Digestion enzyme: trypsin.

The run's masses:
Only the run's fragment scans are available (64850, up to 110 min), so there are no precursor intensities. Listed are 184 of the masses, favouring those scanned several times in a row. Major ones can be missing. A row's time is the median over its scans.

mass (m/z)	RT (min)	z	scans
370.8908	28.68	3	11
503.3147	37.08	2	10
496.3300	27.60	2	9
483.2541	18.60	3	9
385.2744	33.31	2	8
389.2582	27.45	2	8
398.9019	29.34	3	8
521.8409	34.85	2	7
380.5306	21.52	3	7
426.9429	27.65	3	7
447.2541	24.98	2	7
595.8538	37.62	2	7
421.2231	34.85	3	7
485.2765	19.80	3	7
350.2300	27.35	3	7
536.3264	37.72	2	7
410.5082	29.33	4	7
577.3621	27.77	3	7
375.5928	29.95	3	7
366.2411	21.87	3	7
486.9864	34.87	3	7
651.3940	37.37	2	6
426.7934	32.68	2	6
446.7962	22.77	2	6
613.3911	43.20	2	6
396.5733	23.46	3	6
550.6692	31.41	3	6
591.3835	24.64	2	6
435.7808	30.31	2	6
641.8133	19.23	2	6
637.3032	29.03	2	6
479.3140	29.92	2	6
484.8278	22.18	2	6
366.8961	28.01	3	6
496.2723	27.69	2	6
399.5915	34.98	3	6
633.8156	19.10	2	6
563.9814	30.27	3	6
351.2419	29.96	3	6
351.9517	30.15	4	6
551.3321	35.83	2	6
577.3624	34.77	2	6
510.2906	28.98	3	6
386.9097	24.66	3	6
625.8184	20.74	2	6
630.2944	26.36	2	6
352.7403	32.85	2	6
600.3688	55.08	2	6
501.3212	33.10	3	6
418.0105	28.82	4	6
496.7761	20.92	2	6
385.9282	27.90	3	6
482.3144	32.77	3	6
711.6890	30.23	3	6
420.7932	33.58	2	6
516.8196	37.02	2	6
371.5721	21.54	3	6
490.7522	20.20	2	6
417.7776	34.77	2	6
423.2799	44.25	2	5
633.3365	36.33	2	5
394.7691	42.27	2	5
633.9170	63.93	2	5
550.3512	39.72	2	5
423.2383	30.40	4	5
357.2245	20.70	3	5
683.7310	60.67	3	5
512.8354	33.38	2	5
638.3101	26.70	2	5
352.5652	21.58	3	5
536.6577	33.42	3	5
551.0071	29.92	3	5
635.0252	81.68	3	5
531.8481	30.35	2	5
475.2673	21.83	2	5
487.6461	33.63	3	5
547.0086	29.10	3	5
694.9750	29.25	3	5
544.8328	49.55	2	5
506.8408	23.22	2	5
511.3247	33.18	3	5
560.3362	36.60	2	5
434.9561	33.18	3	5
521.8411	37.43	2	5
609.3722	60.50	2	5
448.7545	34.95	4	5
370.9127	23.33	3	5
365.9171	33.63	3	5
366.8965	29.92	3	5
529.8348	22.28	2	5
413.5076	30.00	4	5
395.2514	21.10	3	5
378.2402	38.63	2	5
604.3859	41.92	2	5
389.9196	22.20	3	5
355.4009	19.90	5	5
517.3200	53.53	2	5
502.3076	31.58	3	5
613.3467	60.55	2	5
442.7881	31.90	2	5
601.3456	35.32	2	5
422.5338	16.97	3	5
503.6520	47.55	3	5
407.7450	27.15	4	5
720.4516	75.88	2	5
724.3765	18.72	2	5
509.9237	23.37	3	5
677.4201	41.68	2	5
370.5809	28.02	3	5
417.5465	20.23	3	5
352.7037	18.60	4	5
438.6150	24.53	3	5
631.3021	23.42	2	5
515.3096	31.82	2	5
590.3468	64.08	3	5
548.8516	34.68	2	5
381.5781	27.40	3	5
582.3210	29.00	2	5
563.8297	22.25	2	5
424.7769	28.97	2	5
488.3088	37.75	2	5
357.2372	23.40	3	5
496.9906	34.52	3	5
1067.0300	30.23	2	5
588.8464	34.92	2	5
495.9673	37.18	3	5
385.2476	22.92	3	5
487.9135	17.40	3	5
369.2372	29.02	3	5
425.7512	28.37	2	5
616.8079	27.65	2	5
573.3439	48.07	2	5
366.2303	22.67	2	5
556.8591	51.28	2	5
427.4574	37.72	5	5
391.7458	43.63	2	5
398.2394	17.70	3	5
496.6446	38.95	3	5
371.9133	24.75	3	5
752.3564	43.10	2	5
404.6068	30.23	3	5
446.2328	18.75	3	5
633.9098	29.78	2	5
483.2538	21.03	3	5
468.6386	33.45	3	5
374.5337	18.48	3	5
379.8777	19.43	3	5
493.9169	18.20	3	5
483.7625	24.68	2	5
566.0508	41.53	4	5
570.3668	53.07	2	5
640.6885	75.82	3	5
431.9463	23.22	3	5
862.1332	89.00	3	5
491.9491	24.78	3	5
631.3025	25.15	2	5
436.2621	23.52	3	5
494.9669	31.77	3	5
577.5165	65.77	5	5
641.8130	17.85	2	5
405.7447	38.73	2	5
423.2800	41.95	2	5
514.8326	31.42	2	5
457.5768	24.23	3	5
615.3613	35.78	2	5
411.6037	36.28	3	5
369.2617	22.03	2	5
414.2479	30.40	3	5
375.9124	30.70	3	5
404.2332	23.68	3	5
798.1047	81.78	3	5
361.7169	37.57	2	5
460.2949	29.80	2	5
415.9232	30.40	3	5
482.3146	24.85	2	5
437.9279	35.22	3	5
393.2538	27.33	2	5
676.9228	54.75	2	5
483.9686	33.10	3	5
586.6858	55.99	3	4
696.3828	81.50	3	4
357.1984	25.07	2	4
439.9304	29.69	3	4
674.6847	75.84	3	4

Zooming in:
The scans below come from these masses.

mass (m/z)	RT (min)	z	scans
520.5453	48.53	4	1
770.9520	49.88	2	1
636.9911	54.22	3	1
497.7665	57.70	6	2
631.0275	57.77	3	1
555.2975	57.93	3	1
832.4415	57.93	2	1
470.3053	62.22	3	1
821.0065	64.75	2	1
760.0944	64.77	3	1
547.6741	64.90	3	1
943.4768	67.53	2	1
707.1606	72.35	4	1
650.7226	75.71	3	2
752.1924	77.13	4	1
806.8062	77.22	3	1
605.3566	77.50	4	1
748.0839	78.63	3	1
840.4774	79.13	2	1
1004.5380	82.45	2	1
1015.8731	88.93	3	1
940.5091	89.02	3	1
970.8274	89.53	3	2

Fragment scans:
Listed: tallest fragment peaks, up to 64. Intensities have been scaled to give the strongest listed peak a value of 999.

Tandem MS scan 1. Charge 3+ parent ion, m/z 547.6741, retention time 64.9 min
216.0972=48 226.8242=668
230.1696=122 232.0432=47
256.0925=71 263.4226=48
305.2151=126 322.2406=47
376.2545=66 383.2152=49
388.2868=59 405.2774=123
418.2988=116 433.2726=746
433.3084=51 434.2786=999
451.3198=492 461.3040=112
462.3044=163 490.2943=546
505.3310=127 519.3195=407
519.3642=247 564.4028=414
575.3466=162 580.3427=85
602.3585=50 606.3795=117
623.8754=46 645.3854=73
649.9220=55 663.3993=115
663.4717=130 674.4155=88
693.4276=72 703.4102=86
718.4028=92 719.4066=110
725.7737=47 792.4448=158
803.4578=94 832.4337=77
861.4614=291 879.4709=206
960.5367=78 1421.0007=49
Match: (+304.21)-LSTGESVVIK(+304.21) 0.99
Identified fragments: {"intact tag": 305.2151, "b1": 418.2988, "y1-H2O": 433.3084, "y1": 451.3198, "b2": 505.3310, "y2": 564.4028, "b3": 606.3795, "b4-H2O": 645.3854, "b4": 663.3993, "y3": 663.4717, "b5": 792.4448, "b6-H2O": 861.4614, "b6": 879.4709, "b7-H2O": 960.5367}

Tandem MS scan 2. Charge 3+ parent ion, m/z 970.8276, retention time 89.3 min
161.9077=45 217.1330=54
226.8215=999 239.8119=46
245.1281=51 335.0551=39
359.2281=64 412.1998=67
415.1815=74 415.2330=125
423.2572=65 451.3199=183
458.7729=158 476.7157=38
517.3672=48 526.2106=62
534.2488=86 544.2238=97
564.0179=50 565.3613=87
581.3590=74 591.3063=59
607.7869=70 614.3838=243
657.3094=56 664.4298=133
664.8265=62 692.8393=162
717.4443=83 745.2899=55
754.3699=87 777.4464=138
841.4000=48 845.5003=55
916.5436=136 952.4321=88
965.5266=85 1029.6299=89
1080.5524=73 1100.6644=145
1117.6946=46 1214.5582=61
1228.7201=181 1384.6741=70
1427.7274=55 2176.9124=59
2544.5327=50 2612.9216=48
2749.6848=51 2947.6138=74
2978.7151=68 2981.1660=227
Match: (+304.21)-N(+0.98)GNYSEPFLGVLAYDSTYYK(+304.21) 0.85; else (+304.21)-NGN(+0.98)YSEPFLGVLAYDSTYYK(+304.21) 0.10
Identified fragments, taking the likeliest candidate: {"int PFLG": 415.2330, "y1": 451.3199, "b3": 591.3063, "y2": 614.3838, "b4": 754.3699, "y3": 777.4464, "b5": 841.4000, "b6-H2O": 952.4321, "y5": 965.5266, "y6": 1080.5524, "b8": 1214.5582, "b10": 1384.6741, "y9": 1427.7274}

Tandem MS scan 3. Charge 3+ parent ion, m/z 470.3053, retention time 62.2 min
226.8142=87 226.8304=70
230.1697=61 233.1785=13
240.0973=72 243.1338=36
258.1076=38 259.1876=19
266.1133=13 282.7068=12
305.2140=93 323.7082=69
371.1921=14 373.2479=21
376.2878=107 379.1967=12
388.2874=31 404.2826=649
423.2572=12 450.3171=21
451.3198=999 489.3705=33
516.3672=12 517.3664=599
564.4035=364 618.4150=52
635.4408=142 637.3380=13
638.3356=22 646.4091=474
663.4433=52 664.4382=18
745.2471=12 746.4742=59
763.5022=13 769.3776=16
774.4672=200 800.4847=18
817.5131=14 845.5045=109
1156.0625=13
Match: (+304.21)-VIEQAIK(+304.21) 0.75; else (+304.21)-VIEQALK(+304.21) 0.20
Identified fragments, taking the likeliest candidate: {"int EQ-H2O": 240.0973, "int IE": 243.1338, "int EQ": 258.1076, "y2++": 282.7068, "intact tag": 305.2140, "int IEQ": 371.1921, "a1": 376.2878, "b1": 404.2826, "y1": 451.3198, "a2": 489.3705, "b2": 517.3664, "y2": 564.4035, "a3": 618.4150, "y3": 635.4408, "b3": 646.4091, "y4-NH3": 746.4742, "y4": 763.5022, "b4": 774.4672, "a5": 817.5131, "b5": 845.5045}

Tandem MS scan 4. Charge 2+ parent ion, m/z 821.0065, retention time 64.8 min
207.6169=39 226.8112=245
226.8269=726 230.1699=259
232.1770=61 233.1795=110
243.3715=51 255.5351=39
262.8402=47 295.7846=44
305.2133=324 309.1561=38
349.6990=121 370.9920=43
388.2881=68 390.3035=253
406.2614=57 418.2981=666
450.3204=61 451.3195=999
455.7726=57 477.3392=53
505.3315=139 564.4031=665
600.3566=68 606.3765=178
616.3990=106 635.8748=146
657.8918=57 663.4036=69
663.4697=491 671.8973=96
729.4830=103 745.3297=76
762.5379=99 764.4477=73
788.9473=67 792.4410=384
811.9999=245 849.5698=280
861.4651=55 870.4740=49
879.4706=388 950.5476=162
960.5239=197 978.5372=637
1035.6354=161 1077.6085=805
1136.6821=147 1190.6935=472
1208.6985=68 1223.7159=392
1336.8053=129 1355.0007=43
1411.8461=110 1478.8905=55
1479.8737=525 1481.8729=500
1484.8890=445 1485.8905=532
The same neutral mass as scan 1, in a different charge state and at about the same time. The peaks in common include scan 1's b2, b3, b4, b5, b6, y1, y2 and y3.
Match: (+304.21)-LSTGESVVIK(+304.21) 0.99
Identified fragments: {"intact tag": 305.2133, "a1": 390.3035, "b1": 418.2981, "y1": 451.3195, "a2": 477.3392, "b2": 505.3315, "y2": 564.4031, "b3": 606.3765, "b4": 663.4036, "y3": 663.4697, "y4": 762.5379, "a5": 764.4477, "b5": 792.4410, "p-H2O++": 811.9999, "y5": 849.5698, "b6-H2O": 861.4651, "b6": 879.4706, "a7": 950.5476, "b7-H2O": 960.5239, "b7": 978.5372, "y7": 1035.6354, "b8": 1077.6085, "y8": 1136.6821, "b9": 1190.6935, "y9": 1223.7159}

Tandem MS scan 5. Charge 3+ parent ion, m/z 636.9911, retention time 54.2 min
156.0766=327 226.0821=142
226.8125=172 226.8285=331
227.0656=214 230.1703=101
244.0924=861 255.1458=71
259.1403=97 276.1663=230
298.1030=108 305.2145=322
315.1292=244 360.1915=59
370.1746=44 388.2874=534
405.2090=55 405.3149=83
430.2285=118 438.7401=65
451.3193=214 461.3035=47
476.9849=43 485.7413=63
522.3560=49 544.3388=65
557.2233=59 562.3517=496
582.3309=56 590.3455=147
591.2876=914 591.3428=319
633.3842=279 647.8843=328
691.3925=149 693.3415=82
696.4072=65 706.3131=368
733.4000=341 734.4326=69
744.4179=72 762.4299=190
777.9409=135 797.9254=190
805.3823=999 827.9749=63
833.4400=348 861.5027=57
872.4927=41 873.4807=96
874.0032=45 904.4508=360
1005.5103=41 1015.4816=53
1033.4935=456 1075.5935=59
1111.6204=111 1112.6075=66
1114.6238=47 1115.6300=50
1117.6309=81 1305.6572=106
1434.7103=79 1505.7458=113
Match: DQAEK(+304.21)EVVDWETR 0.99
Identified fragments: {"b2-H2O": 226.0821, "b2-NH3": 227.0656, "b2": 244.0924, "y2-NH3": 259.1403, "y2": 276.1663, "b3-NH3": 298.1030, "intact tag": 305.2145, "b3": 315.1292, "y3": 405.2090, "b5-NH3++": 430.2285, "b5++": 438.7401, "int EK(+304.21)-H2O": 544.3388, "int EK(+304.21)": 562.3517, "y4": 591.2876, "int AEK(+304.21)": 633.3842, "int EK(+304.21)E": 691.3925, "y5": 706.3131, "y9++": 733.4000, "int AEK(+304.21)E": 762.4299, "y10++": 797.9254, "y6": 805.3823, "y11++": 833.4400, "y7": 904.4508, "b6": 1005.5103, "y8-H2O": 1015.4816, "y8": 1033.4935}

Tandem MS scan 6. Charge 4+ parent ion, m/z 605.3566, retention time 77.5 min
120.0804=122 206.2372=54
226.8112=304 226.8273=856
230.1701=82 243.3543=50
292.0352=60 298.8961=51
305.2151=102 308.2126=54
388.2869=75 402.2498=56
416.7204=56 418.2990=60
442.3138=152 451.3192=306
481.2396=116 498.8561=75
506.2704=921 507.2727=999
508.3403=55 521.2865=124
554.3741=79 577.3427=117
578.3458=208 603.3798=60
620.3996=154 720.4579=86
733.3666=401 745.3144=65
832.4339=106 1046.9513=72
Match: (+304.21)-SEPDVFSLDQLK(+304.21)K(+304.21) 0.99
Identified fragments: {"F immonium": 120.0804, "intact tag": 305.2151, "y2++": 442.3138, "y1": 451.3192, "y3++": 498.8561, "b2": 521.2865, "y4-NH3++": 554.3741, "y5++": 620.3996, "y7++": 720.4579, "b4": 733.3666, "b5": 832.4339}

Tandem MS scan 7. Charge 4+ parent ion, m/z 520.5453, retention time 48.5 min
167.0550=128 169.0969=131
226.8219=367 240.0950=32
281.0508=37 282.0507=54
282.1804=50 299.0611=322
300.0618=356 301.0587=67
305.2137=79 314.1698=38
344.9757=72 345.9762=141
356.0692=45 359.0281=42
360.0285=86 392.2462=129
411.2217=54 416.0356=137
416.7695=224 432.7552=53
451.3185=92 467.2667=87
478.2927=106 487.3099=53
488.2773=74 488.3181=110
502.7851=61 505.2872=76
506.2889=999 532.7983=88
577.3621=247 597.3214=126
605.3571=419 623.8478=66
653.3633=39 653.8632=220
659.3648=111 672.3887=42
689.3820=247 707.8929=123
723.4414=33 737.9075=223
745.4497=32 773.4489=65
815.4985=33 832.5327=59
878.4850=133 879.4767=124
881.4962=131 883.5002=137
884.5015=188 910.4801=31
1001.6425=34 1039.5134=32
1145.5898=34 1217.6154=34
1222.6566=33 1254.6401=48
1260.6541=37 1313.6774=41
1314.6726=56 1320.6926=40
Match: unknown

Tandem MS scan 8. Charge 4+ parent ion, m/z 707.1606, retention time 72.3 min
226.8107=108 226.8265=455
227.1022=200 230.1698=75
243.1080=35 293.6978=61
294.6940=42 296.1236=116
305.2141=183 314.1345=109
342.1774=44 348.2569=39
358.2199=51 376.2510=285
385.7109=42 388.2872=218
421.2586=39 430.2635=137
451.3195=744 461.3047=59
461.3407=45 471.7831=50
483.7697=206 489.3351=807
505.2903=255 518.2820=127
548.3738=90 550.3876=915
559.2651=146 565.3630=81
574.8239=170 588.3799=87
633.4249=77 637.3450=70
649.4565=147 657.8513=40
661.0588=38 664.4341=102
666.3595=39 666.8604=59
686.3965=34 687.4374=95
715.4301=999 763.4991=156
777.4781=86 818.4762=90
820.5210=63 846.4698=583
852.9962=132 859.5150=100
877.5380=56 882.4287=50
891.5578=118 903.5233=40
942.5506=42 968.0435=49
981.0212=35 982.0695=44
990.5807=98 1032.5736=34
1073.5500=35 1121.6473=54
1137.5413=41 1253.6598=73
Match: (+304.21)-ALPEMPESLK(+304.21)TEQNVVK(+304.21) 0.99
Identified fragments: {"int PE": 227.1022, "int QN": 243.1080, "int PES-H2O": 296.1236, "intact tag": 305.2141, "int PES": 314.1345, "int QNV": 342.1774, "a1": 348.2569, "b1": 376.2510, "y1": 451.3195, "a2": 461.3407, "b2": 489.3351, "y2": 550.3876, "int SLK(+304.21)": 633.4249, "y3": 649.4565, "a4": 687.4374, "b4": 715.4301, "y4": 763.4991, "y8++": 777.4781, "a5": 818.4762, "b5": 846.4698, "b10++": 852.9962, "int PESLK(+304.21)": 859.5150, "y10++": 877.5380, "y5": 891.5578, "b11++": 903.5233, "p+++": 942.5506, "b12++": 968.0435, "y12-NH3++": 982.0695, "y12++": 990.5807, "y7": 1121.6473}

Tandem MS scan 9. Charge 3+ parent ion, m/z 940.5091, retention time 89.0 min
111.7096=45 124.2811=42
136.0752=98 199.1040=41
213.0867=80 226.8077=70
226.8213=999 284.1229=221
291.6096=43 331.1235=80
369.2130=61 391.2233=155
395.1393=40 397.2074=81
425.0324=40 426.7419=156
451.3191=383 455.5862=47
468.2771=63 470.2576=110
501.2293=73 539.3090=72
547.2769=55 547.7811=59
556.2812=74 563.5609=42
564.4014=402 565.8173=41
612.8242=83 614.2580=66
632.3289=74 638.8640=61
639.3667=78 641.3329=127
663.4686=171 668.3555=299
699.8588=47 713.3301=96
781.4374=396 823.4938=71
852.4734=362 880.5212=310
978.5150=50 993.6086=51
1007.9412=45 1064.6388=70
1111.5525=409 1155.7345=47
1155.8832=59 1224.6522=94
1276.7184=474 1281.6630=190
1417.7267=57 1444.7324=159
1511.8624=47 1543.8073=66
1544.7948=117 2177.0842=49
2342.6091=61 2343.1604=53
Match: (+304.21)-YAEIASGDLGYVPDALGC(+57.02)VLK(+304.21) 0.99
Identified fragments: {"Y immonium": 136.0752, "int PD": 213.0867, "int PDA": 284.1229, "int ASGD": 331.1235, "int PDAL": 397.2074, "y1": 451.3191, "b1": 468.2771, "b2": 539.3090, "y2": 564.4014, "int PDALGC(+57.02)": 614.2580, "y9++": 638.8640, "y9++ isotope": 639.3667, "y3": 663.4686, "b3": 668.3555, "b4": 781.4374, "y4": 823.4938, "b5": 852.4734, "y5": 880.5212, "b7-H2O": 978.5150, "y6": 993.6086, "y7": 1064.6388, "b8": 1111.5525, "b9": 1224.6522, "y9": 1276.7184, "b10": 1281.6630, "b11": 1444.7324, "b12": 1543.8073}

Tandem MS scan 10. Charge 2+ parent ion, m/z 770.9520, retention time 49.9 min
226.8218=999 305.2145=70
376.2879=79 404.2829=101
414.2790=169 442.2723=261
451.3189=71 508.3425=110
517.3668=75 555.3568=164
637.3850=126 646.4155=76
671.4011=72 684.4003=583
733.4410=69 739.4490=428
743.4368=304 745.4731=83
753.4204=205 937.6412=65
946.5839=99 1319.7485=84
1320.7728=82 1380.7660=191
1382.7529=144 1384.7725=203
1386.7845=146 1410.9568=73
Match: (+304.21)-VLESHYGK(+304.21) 0.90
Identified fragments: {"intact tag": 305.2145, "a1": 376.2879, "b1": 404.2829, "y1": 451.3189, "y2": 508.3425, "b2": 517.3668, "b3": 646.4155, "y3": 671.4011, "b4": 733.4410}

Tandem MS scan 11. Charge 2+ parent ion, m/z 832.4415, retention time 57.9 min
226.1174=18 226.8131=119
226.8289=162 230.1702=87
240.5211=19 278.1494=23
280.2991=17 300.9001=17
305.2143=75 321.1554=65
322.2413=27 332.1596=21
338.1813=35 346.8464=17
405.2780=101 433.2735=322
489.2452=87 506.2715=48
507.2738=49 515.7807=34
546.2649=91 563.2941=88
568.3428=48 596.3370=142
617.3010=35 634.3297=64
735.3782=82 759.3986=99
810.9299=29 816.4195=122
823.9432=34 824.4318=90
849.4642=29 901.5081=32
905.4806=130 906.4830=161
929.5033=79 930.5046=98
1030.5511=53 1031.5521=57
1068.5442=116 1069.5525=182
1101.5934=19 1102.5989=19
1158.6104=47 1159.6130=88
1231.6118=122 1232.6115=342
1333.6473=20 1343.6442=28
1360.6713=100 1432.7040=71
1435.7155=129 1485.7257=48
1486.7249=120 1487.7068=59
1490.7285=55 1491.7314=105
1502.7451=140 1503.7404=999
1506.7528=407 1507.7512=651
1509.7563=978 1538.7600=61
Match: (+304.21)-QYYGITAGPAYR 0.85; else (+304.21)-QYYGLTAGPAYR 0.15
Identified fragments, taking the likeliest candidate: {"int AGP": 226.1174, "intact tag": 305.2143, "y2-NH3": 321.1554, "int PAY": 332.1596, "y2": 338.1813, "a1": 405.2780, "b1": 433.2735, "y4-NH3": 489.2452, "y4": 506.2715, "y5-NH3": 546.2649, "y5": 563.2941, "a2": 568.3428, "b2": 596.3370, "y6-NH3": 617.3010, "y6": 634.3297, "y7": 735.3782, "b3": 759.3986, "b4": 816.4195, "a5": 901.5081, "y9": 905.4806, "b5": 929.5033, "b6": 1030.5511, "b6 isotope": 1031.5521, "y10": 1068.5442, "b7": 1101.5934, "b7 isotope": 1102.5989, "b8": 1158.6104, "y11": 1231.6118}

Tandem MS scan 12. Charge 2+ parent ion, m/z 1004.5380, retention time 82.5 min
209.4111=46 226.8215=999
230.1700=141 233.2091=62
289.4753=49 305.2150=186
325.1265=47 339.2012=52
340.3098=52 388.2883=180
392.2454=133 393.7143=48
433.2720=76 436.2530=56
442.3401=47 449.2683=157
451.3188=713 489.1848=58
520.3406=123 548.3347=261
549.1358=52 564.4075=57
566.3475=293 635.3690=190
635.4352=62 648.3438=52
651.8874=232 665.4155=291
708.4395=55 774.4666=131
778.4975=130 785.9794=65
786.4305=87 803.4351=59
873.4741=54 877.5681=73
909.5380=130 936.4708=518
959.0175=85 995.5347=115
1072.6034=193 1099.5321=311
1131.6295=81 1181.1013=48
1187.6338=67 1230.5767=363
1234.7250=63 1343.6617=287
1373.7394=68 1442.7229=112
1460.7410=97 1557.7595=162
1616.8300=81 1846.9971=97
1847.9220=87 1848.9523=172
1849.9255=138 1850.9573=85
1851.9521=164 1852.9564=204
Match: (+304.21)-SGVSWDYMIVDK(+304.21) 0.99
Identified fragments: {"intact tag": 305.2150, "b1": 392.2454, "b2": 449.2683, "y1": 451.3188, "a3": 520.3406, "b3": 548.3347, "y2": 566.3475, "b4": 635.3690, "y3": 665.4155, "y4": 778.4975, "b5-H2O": 803.4351, "y5": 909.5380, "b6": 936.4708, "p-H2O++": 995.5347, "y6": 1072.6034, "b7": 1099.5321, "y7": 1187.6338, "b8": 1230.5767, "b9": 1343.6617, "b10": 1442.7229, "y9": 1460.7410, "b11": 1557.7595, "y11": 1616.8300}
Likely co-fragmented peptide: (+304.21)-GALIDSQAAIEALK(+304.21) [z=2] - b2 433.2720, y2 564.4075, b5 774.4666, y5 877.5681, b9 1131.6295, y9 1234.7250

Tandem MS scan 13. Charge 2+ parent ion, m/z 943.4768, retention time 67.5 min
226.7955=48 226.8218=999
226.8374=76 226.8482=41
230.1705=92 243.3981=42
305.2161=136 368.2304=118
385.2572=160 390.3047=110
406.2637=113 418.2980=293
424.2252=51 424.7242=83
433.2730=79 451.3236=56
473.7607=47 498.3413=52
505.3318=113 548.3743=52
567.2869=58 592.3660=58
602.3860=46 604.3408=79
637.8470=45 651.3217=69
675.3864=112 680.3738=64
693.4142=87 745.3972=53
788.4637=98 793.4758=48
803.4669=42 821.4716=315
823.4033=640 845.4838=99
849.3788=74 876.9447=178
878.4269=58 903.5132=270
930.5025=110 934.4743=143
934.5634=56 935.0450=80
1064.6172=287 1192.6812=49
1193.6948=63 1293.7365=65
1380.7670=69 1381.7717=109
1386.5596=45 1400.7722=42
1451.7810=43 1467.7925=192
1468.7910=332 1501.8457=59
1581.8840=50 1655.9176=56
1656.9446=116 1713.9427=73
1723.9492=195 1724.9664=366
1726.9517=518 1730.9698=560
Match: no confident match
Seems to contain ions of: (+304.21)-LSSTQPNLQNIPIR [z=2] - y3 385.2572, y4 498.3413, b2 505.3318, b3 592.3660, b4 693.4142, b5 821.4716, y9 1064.6172, y10 1192.6812, y12 1380.7670, y13 1467.7925

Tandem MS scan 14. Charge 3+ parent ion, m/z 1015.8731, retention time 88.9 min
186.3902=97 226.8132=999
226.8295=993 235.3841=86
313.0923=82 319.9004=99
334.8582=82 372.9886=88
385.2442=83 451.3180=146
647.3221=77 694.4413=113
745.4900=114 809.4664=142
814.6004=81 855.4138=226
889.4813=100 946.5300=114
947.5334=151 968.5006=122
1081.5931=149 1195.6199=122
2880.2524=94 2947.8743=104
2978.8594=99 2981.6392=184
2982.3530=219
Match: (+304.21)-NYTGDILNFETATELLHDSGVK(+304.21) 0.90
Identified fragments: {"y1": 451.3180, "y4": 694.4413, "y5": 809.4664, "b5": 855.4138, "y6": 946.5300, "b6": 968.5006, "b7": 1081.5931, "b8": 1195.6199}

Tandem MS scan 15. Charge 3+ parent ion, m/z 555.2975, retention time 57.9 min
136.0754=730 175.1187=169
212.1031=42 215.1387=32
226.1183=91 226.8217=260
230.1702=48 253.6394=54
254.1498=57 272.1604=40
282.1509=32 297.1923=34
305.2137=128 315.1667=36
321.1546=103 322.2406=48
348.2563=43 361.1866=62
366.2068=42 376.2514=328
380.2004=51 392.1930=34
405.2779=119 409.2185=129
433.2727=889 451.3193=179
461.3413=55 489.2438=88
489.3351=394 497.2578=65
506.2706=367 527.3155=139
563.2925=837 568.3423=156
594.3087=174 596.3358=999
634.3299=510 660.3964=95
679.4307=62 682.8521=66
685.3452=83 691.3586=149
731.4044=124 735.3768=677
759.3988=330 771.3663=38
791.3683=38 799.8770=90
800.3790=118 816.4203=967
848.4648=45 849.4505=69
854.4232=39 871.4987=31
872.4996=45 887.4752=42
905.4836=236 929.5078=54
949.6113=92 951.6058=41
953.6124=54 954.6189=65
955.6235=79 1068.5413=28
The same neutral mass as scan 11, at another charge and at about the same time. Recurring here: scan 11's b4, b5, y4, y5, y6, y7, y9 and y10.
Match: (+304.21)-QYYGITAGPAYR 0.85; else (+304.21)-QYYGLTAGPAYR 0.15
Identified fragments, taking the likeliest candidate: {"Y immonium": 136.0754, "y1": 175.1187, "int IT": 215.1387, "int AGP": 226.1183, "y4++": 253.6394, "int GIT-H2O": 254.1498, "int GIT": 272.1604, "y5++": 282.1509, "intact tag": 305.2137, "y2-NH3": 321.1546, "y3-NH3": 392.1930, "a1": 405.2779, "y3": 409.2185, "b1": 433.2727, "y4-NH3": 489.2438, "y4": 506.2706, "y5": 563.2925, "a2": 568.3423, "b2": 596.3358, "y6": 634.3299, "a3": 731.4044, "y7": 735.3768, "b3": 759.3988, "b4": 816.4203, "y8": 848.4648, "y9-H2O": 887.4752, "y9": 905.4836, "b5": 929.5078, "y10": 1068.5413}

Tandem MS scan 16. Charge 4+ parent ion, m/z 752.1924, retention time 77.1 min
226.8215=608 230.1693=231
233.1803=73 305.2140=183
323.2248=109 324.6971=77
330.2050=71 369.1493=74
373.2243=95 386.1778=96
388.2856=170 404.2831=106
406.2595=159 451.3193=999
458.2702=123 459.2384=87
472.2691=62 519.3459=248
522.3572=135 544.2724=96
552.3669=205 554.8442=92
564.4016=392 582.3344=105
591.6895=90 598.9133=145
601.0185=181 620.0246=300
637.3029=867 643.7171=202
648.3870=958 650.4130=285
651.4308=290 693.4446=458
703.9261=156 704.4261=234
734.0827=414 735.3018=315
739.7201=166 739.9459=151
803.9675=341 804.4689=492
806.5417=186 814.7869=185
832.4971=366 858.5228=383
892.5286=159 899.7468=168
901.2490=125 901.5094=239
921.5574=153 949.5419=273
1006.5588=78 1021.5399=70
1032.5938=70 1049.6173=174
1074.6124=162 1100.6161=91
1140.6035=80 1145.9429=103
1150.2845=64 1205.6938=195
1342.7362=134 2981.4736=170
Match: (+304.21)-TIEPLPEK(+304.21)FHGVQDIEIK(+304.21) 0.99
Identified fragments: {"intact tag": 305.2140, "b1": 406.2595, "y1": 451.3193, "b2": 519.3459, "y2": 564.4016, "b10+++": 601.0185, "b11+++": 620.0246, "b3": 648.3870, "y3": 693.4446, "b14+++": 734.0827, "b16+++": 814.7869, "b9++": 832.4971, "b5": 858.5228, "y5": 921.5574, "y6-NH3": 1032.5938, "y6": 1049.6173, "y13++": 1074.6124, "b14++": 1100.6161, "y8": 1205.6938}

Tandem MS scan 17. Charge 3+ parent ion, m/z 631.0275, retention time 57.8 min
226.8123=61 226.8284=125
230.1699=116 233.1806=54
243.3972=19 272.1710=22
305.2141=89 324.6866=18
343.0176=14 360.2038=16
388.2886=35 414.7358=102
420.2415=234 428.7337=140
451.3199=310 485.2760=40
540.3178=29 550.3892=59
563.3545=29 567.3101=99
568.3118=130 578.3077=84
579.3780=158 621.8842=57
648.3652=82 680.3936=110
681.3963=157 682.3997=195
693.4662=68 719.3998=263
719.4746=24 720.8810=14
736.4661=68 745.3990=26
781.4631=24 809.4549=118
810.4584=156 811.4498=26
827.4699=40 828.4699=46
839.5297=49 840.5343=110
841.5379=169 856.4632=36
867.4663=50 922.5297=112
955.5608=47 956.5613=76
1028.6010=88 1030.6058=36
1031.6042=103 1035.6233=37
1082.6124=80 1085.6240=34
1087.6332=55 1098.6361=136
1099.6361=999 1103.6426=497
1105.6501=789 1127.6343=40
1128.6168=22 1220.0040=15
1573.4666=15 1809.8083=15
Match: (+304.21)-NTQAHLGEWVK(+304.21) 0.99
Identified fragments: {"intact tag": 305.2141, "b5++": 428.7337, "y1": 451.3199, "b6++": 485.2760, "y2": 550.3892, "b8++": 578.3077, "b3": 648.3652, "b4": 719.3998, "b10++": 720.8810, "y3": 736.4661, "a5": 828.4699, "b5": 856.4632, "y5": 922.5297, "y6": 1035.6233}

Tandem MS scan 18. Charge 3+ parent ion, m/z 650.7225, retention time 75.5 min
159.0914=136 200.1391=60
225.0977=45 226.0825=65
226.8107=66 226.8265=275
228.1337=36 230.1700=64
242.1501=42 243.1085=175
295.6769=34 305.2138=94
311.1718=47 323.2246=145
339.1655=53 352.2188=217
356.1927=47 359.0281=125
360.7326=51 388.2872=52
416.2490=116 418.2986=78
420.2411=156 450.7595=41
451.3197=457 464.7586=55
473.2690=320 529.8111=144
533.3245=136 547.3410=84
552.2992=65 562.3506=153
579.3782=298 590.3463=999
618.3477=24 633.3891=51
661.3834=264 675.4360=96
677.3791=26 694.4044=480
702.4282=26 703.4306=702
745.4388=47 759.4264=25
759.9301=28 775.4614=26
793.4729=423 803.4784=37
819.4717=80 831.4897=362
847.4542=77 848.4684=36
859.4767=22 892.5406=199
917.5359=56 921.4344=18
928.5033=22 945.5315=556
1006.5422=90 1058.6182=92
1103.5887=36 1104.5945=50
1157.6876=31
Match: (+304.21)-DLGLQNIVVDQK(+304.21) 0.99
Identified fragments: {"int NI-CO": 200.1391, "int NI": 228.1337, "int LQ": 242.1501, "int QN": 243.1085, "intact tag": 305.2138, "int LQN": 356.1927, "b1": 420.2411, "y1": 451.3197, "b2": 533.3245, "a3": 562.3506, "y2": 579.3782, "b3": 590.3463, "a4": 675.4360, "y3-NH3": 677.3791, "y3": 694.4044, "b4": 703.4306, "y4-H2O": 775.4614, "y4": 793.4729, "b5": 831.4897, "y5": 892.5406, "a6": 917.5359, "b6-NH3": 928.5033, "b6": 945.5315, "b7": 1058.6182, "b8": 1157.6876}

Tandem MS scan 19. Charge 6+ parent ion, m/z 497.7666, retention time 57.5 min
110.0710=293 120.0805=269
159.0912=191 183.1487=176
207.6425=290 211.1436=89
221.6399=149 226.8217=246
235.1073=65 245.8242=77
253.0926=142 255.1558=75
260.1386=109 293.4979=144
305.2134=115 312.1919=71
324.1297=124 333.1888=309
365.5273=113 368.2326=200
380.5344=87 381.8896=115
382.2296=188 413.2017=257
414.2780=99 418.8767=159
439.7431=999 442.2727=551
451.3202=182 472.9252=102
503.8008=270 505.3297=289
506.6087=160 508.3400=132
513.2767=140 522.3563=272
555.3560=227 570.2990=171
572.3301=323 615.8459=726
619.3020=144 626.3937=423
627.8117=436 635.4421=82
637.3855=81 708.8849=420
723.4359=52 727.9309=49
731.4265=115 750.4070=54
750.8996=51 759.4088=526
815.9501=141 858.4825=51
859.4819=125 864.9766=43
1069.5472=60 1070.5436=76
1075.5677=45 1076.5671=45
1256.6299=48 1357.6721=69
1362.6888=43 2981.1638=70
Match: (+304.21)-HIAHDFNDPLTWSHNRVEGK(+304.21) 0.99
Identified fragments: {"H immonium": 110.0710, "F immonium": 120.0805, "W immonium": 159.0912, "int PL-CO": 183.1487, "int PL": 211.1436, "b1++": 221.6399, "int HD": 253.0926, "b4+++": 255.1558, "b5+++": 293.4979, "intact tag": 305.2134, "int PLT": 312.1919, "int AHD": 324.1297, "b7+++": 380.5344, "y7+++": 381.8896, "b4++": 382.2296, "a1": 414.2780, "b8+++": 418.8767, "b5++": 439.7431, "b1": 442.2727, "y1": 451.3202, "y9+++": 472.9252, "y6++": 503.8008, "y10+++": 506.6087, "y2": 508.3400, "b6++": 513.2767, "b2": 555.3560, "b7++": 570.2990, "y7++": 572.3301, "y8++": 615.8459, "b8-NH3++": 619.3020, "b3": 626.3937, "b8++": 627.8117, "y3": 637.3855, "y9++": 708.8849, "y10-H2O++": 750.4070, "y10-NH3++": 750.8996, "y10++": 759.4088, "y11++": 815.9501}

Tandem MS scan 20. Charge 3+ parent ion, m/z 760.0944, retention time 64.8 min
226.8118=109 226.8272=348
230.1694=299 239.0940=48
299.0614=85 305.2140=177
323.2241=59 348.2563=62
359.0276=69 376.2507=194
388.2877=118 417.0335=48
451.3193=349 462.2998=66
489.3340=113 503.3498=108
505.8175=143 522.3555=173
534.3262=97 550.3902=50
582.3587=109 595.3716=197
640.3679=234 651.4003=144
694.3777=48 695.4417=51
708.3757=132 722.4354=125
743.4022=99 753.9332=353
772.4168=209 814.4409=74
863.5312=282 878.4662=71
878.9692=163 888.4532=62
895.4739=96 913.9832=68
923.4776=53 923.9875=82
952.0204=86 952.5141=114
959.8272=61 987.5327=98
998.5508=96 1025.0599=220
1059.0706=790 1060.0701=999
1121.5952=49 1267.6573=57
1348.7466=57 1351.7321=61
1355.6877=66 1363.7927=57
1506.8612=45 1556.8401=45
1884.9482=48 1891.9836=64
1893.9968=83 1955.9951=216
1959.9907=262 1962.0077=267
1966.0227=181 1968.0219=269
Match: (+304.21)-ALEGD(-18.01)TSEIGRPAIMK(+304.21) 0.55; else (+304.21)-ALE(-18.01)GDTSEIGRPAIMK(+304.21) 0.35
Identified fragments, taking the likeliest candidate: {"intact tag": 305.2140, "a1": 348.2563, "b1": 376.2507, "y1": 451.3193, "b2": 489.3340, "y2": 582.3587, "y8++": 595.3716, "y3": 695.4417, "b11++": 708.3757, "y11++": 753.9332, "b5": 772.4168, "y5": 863.5312, "y14++": 895.4739, "y15++": 952.0204, "y15++ isotope": 952.5141, "y11": 1506.8612}

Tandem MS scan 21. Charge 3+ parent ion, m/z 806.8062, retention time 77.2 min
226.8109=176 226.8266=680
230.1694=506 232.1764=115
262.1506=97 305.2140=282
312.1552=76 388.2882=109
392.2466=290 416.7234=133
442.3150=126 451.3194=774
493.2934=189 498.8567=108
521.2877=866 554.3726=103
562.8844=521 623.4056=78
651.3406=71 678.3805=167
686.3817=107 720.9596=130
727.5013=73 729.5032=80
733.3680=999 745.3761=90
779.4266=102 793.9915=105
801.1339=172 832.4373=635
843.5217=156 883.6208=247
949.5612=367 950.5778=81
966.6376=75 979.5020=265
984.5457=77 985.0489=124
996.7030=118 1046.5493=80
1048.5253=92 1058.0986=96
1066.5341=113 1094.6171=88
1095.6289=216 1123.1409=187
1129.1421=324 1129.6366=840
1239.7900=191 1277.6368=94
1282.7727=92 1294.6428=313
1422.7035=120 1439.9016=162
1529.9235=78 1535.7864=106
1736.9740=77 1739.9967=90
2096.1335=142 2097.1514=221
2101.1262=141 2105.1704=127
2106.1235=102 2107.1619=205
The same neutral mass as scan 6, at another charge and at about the same time. The peaks in common include that scan's b2, b4, b5, y1, y2++ and y3++.
Match: (+304.21)-SEPDVFSLDQLK(+304.21)K(+304.21) 0.99
Identified fragments: {"intact tag": 305.2140, "int PDV": 312.1552, "b1": 392.2466, "y2++": 442.3150, "y1": 451.3194, "a2": 493.2934, "y3++": 498.8567, "b2": 521.2877, "y4-NH3++": 554.3726, "y4++": 562.8844, "b4": 733.3680, "y8++": 793.9915, "p-NH3+++": 801.1339, "b5": 832.4373, "y9++": 843.5217, "y2": 883.6208, "y11++": 949.5612, "b6": 979.5020, "b12++": 984.5457, "b12++ isotope": 985.0489, "y3": 996.7030, "b7-H2O": 1048.5253, "b7": 1066.5341, "y5": 1239.7900, "b9": 1294.6428, "b10": 1422.7035, "y7": 1439.9016, "b11": 1535.7864}

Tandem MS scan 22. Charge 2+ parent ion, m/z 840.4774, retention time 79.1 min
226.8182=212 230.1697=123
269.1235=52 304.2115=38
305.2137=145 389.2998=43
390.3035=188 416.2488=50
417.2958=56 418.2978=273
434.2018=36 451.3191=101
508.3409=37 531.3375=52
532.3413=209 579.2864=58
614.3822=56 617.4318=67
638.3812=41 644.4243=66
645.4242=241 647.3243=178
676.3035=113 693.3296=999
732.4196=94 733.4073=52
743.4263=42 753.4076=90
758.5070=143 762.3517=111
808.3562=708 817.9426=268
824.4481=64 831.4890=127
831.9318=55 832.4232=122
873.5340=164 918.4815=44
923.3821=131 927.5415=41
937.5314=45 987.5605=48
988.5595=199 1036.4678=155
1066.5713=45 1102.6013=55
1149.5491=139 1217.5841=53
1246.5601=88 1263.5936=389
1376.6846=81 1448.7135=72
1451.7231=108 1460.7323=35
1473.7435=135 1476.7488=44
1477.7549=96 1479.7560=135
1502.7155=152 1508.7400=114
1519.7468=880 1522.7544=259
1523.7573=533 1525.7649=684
Match: (+304.21)-SFVDALEYK(+304.21) 0.90
Identified fragments: {"intact tag": 305.2137, "y1": 451.3191, "y2": 614.3822, "b3": 638.3812, "y3": 743.4263, "b4": 753.4076, "b5": 824.4481, "y5": 927.5415, "b6": 937.5314, "b7": 1066.5713}

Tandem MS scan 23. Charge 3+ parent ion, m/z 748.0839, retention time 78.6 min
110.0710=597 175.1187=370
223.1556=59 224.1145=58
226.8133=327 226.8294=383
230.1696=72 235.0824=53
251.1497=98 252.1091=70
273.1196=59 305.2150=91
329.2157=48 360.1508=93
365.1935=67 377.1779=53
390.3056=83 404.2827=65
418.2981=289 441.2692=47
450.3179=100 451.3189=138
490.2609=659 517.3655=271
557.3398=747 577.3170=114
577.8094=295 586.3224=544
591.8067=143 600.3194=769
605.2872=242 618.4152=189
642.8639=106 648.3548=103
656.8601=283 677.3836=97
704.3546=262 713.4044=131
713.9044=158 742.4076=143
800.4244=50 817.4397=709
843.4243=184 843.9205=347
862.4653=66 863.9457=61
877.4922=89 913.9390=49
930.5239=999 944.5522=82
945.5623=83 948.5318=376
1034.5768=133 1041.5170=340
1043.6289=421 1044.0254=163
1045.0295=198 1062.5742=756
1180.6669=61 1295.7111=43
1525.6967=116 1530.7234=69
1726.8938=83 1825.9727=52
Match: (+304.21)-LVTGGTDNHLILVDLSDR 0.99
Identified fragments: {"H immonium": 110.0710, "y1": 175.1187, "int HL-CO": 223.1556, "int NH-CO": 224.1145, "int HL": 251.1497, "int NH": 252.1091, "y2-NH3": 273.1196, "intact tag": 305.2150, "y3-NH3": 360.1508, "int NHL": 365.1935, "y3": 377.1779, "a1": 390.3056, "b1": 418.2981, "int ILVD": 441.2692, "y4": 490.2609, "b2": 517.3655, "b9-NH3++": 591.8067, "b9++": 600.3194, "y5": 605.2872, "b3": 618.4152, "b10-NH3++": 648.3548, "b10++": 656.8601, "y6": 704.3546, "b11++": 713.4044, "b11++ isotope": 713.9044, "p-NH3+++": 742.4076, "y7": 817.4397, "y8": 930.5239, "b7": 948.5318, "a8": 1034.5768, "b8": 1062.5742, "y10": 1180.6669}

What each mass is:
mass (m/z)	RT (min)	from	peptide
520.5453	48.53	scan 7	unlabelled
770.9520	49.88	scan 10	(+304.21)-VLESHYGK(+304.21)
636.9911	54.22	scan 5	DQAEK(+304.21)EVVDWETR
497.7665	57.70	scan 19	(+304.21)-HIAHDFNDPLTWSHNRVEGK(+304.21)
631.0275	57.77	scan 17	(+304.21)-NTQAHLGEWVK(+304.21)
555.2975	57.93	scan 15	(+304.21)-QYYGITAGPAYR
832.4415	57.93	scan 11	(+304.21)-QYYGITAGPAYR
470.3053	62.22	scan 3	(+304.21)-VIEQAIK(+304.21) (I or L uncertain)
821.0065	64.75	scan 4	(+304.21)-LSTGESVVIK(+304.21)
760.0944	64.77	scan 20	(+304.21)-ALEGD(-18.01)TSEIGRPAIMK(+304.21) (site uncertain)
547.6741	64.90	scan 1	(+304.21)-LSTGESVVIK(+304.21)
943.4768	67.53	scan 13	unlabelled
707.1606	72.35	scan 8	(+304.21)-ALPEMPESLK(+304.21)TEQNVVK(+304.21)
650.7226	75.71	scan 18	(+304.21)-DLGLQNIVVDQK(+304.21)
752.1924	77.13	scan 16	(+304.21)-TIEPLPEK(+304.21)FHGVQDIEIK(+304.21)
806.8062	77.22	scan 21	(+304.21)-SEPDVFSLDQLK(+304.21)K(+304.21)
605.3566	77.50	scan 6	(+304.21)-SEPDVFSLDQLK(+304.21)K(+304.21)
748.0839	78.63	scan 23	(+304.21)-LVTGGTDNHLILVDLSDR
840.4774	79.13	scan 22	(+304.21)-SFVDALEYK(+304.21)
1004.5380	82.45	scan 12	(+304.21)-SGVSWDYMIVDK(+304.21)
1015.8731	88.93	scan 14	(+304.21)-NYTGDILNFETATELLHDSGVK(+304.21)
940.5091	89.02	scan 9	(+304.21)-YAEIASGDLGYVPDALGC(+57.02)VLK(+304.21)
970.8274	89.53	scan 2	(+304.21)-N(+0.98)GNYSEPFLGVLAYDSTYYK(+304.21) (site uncertain)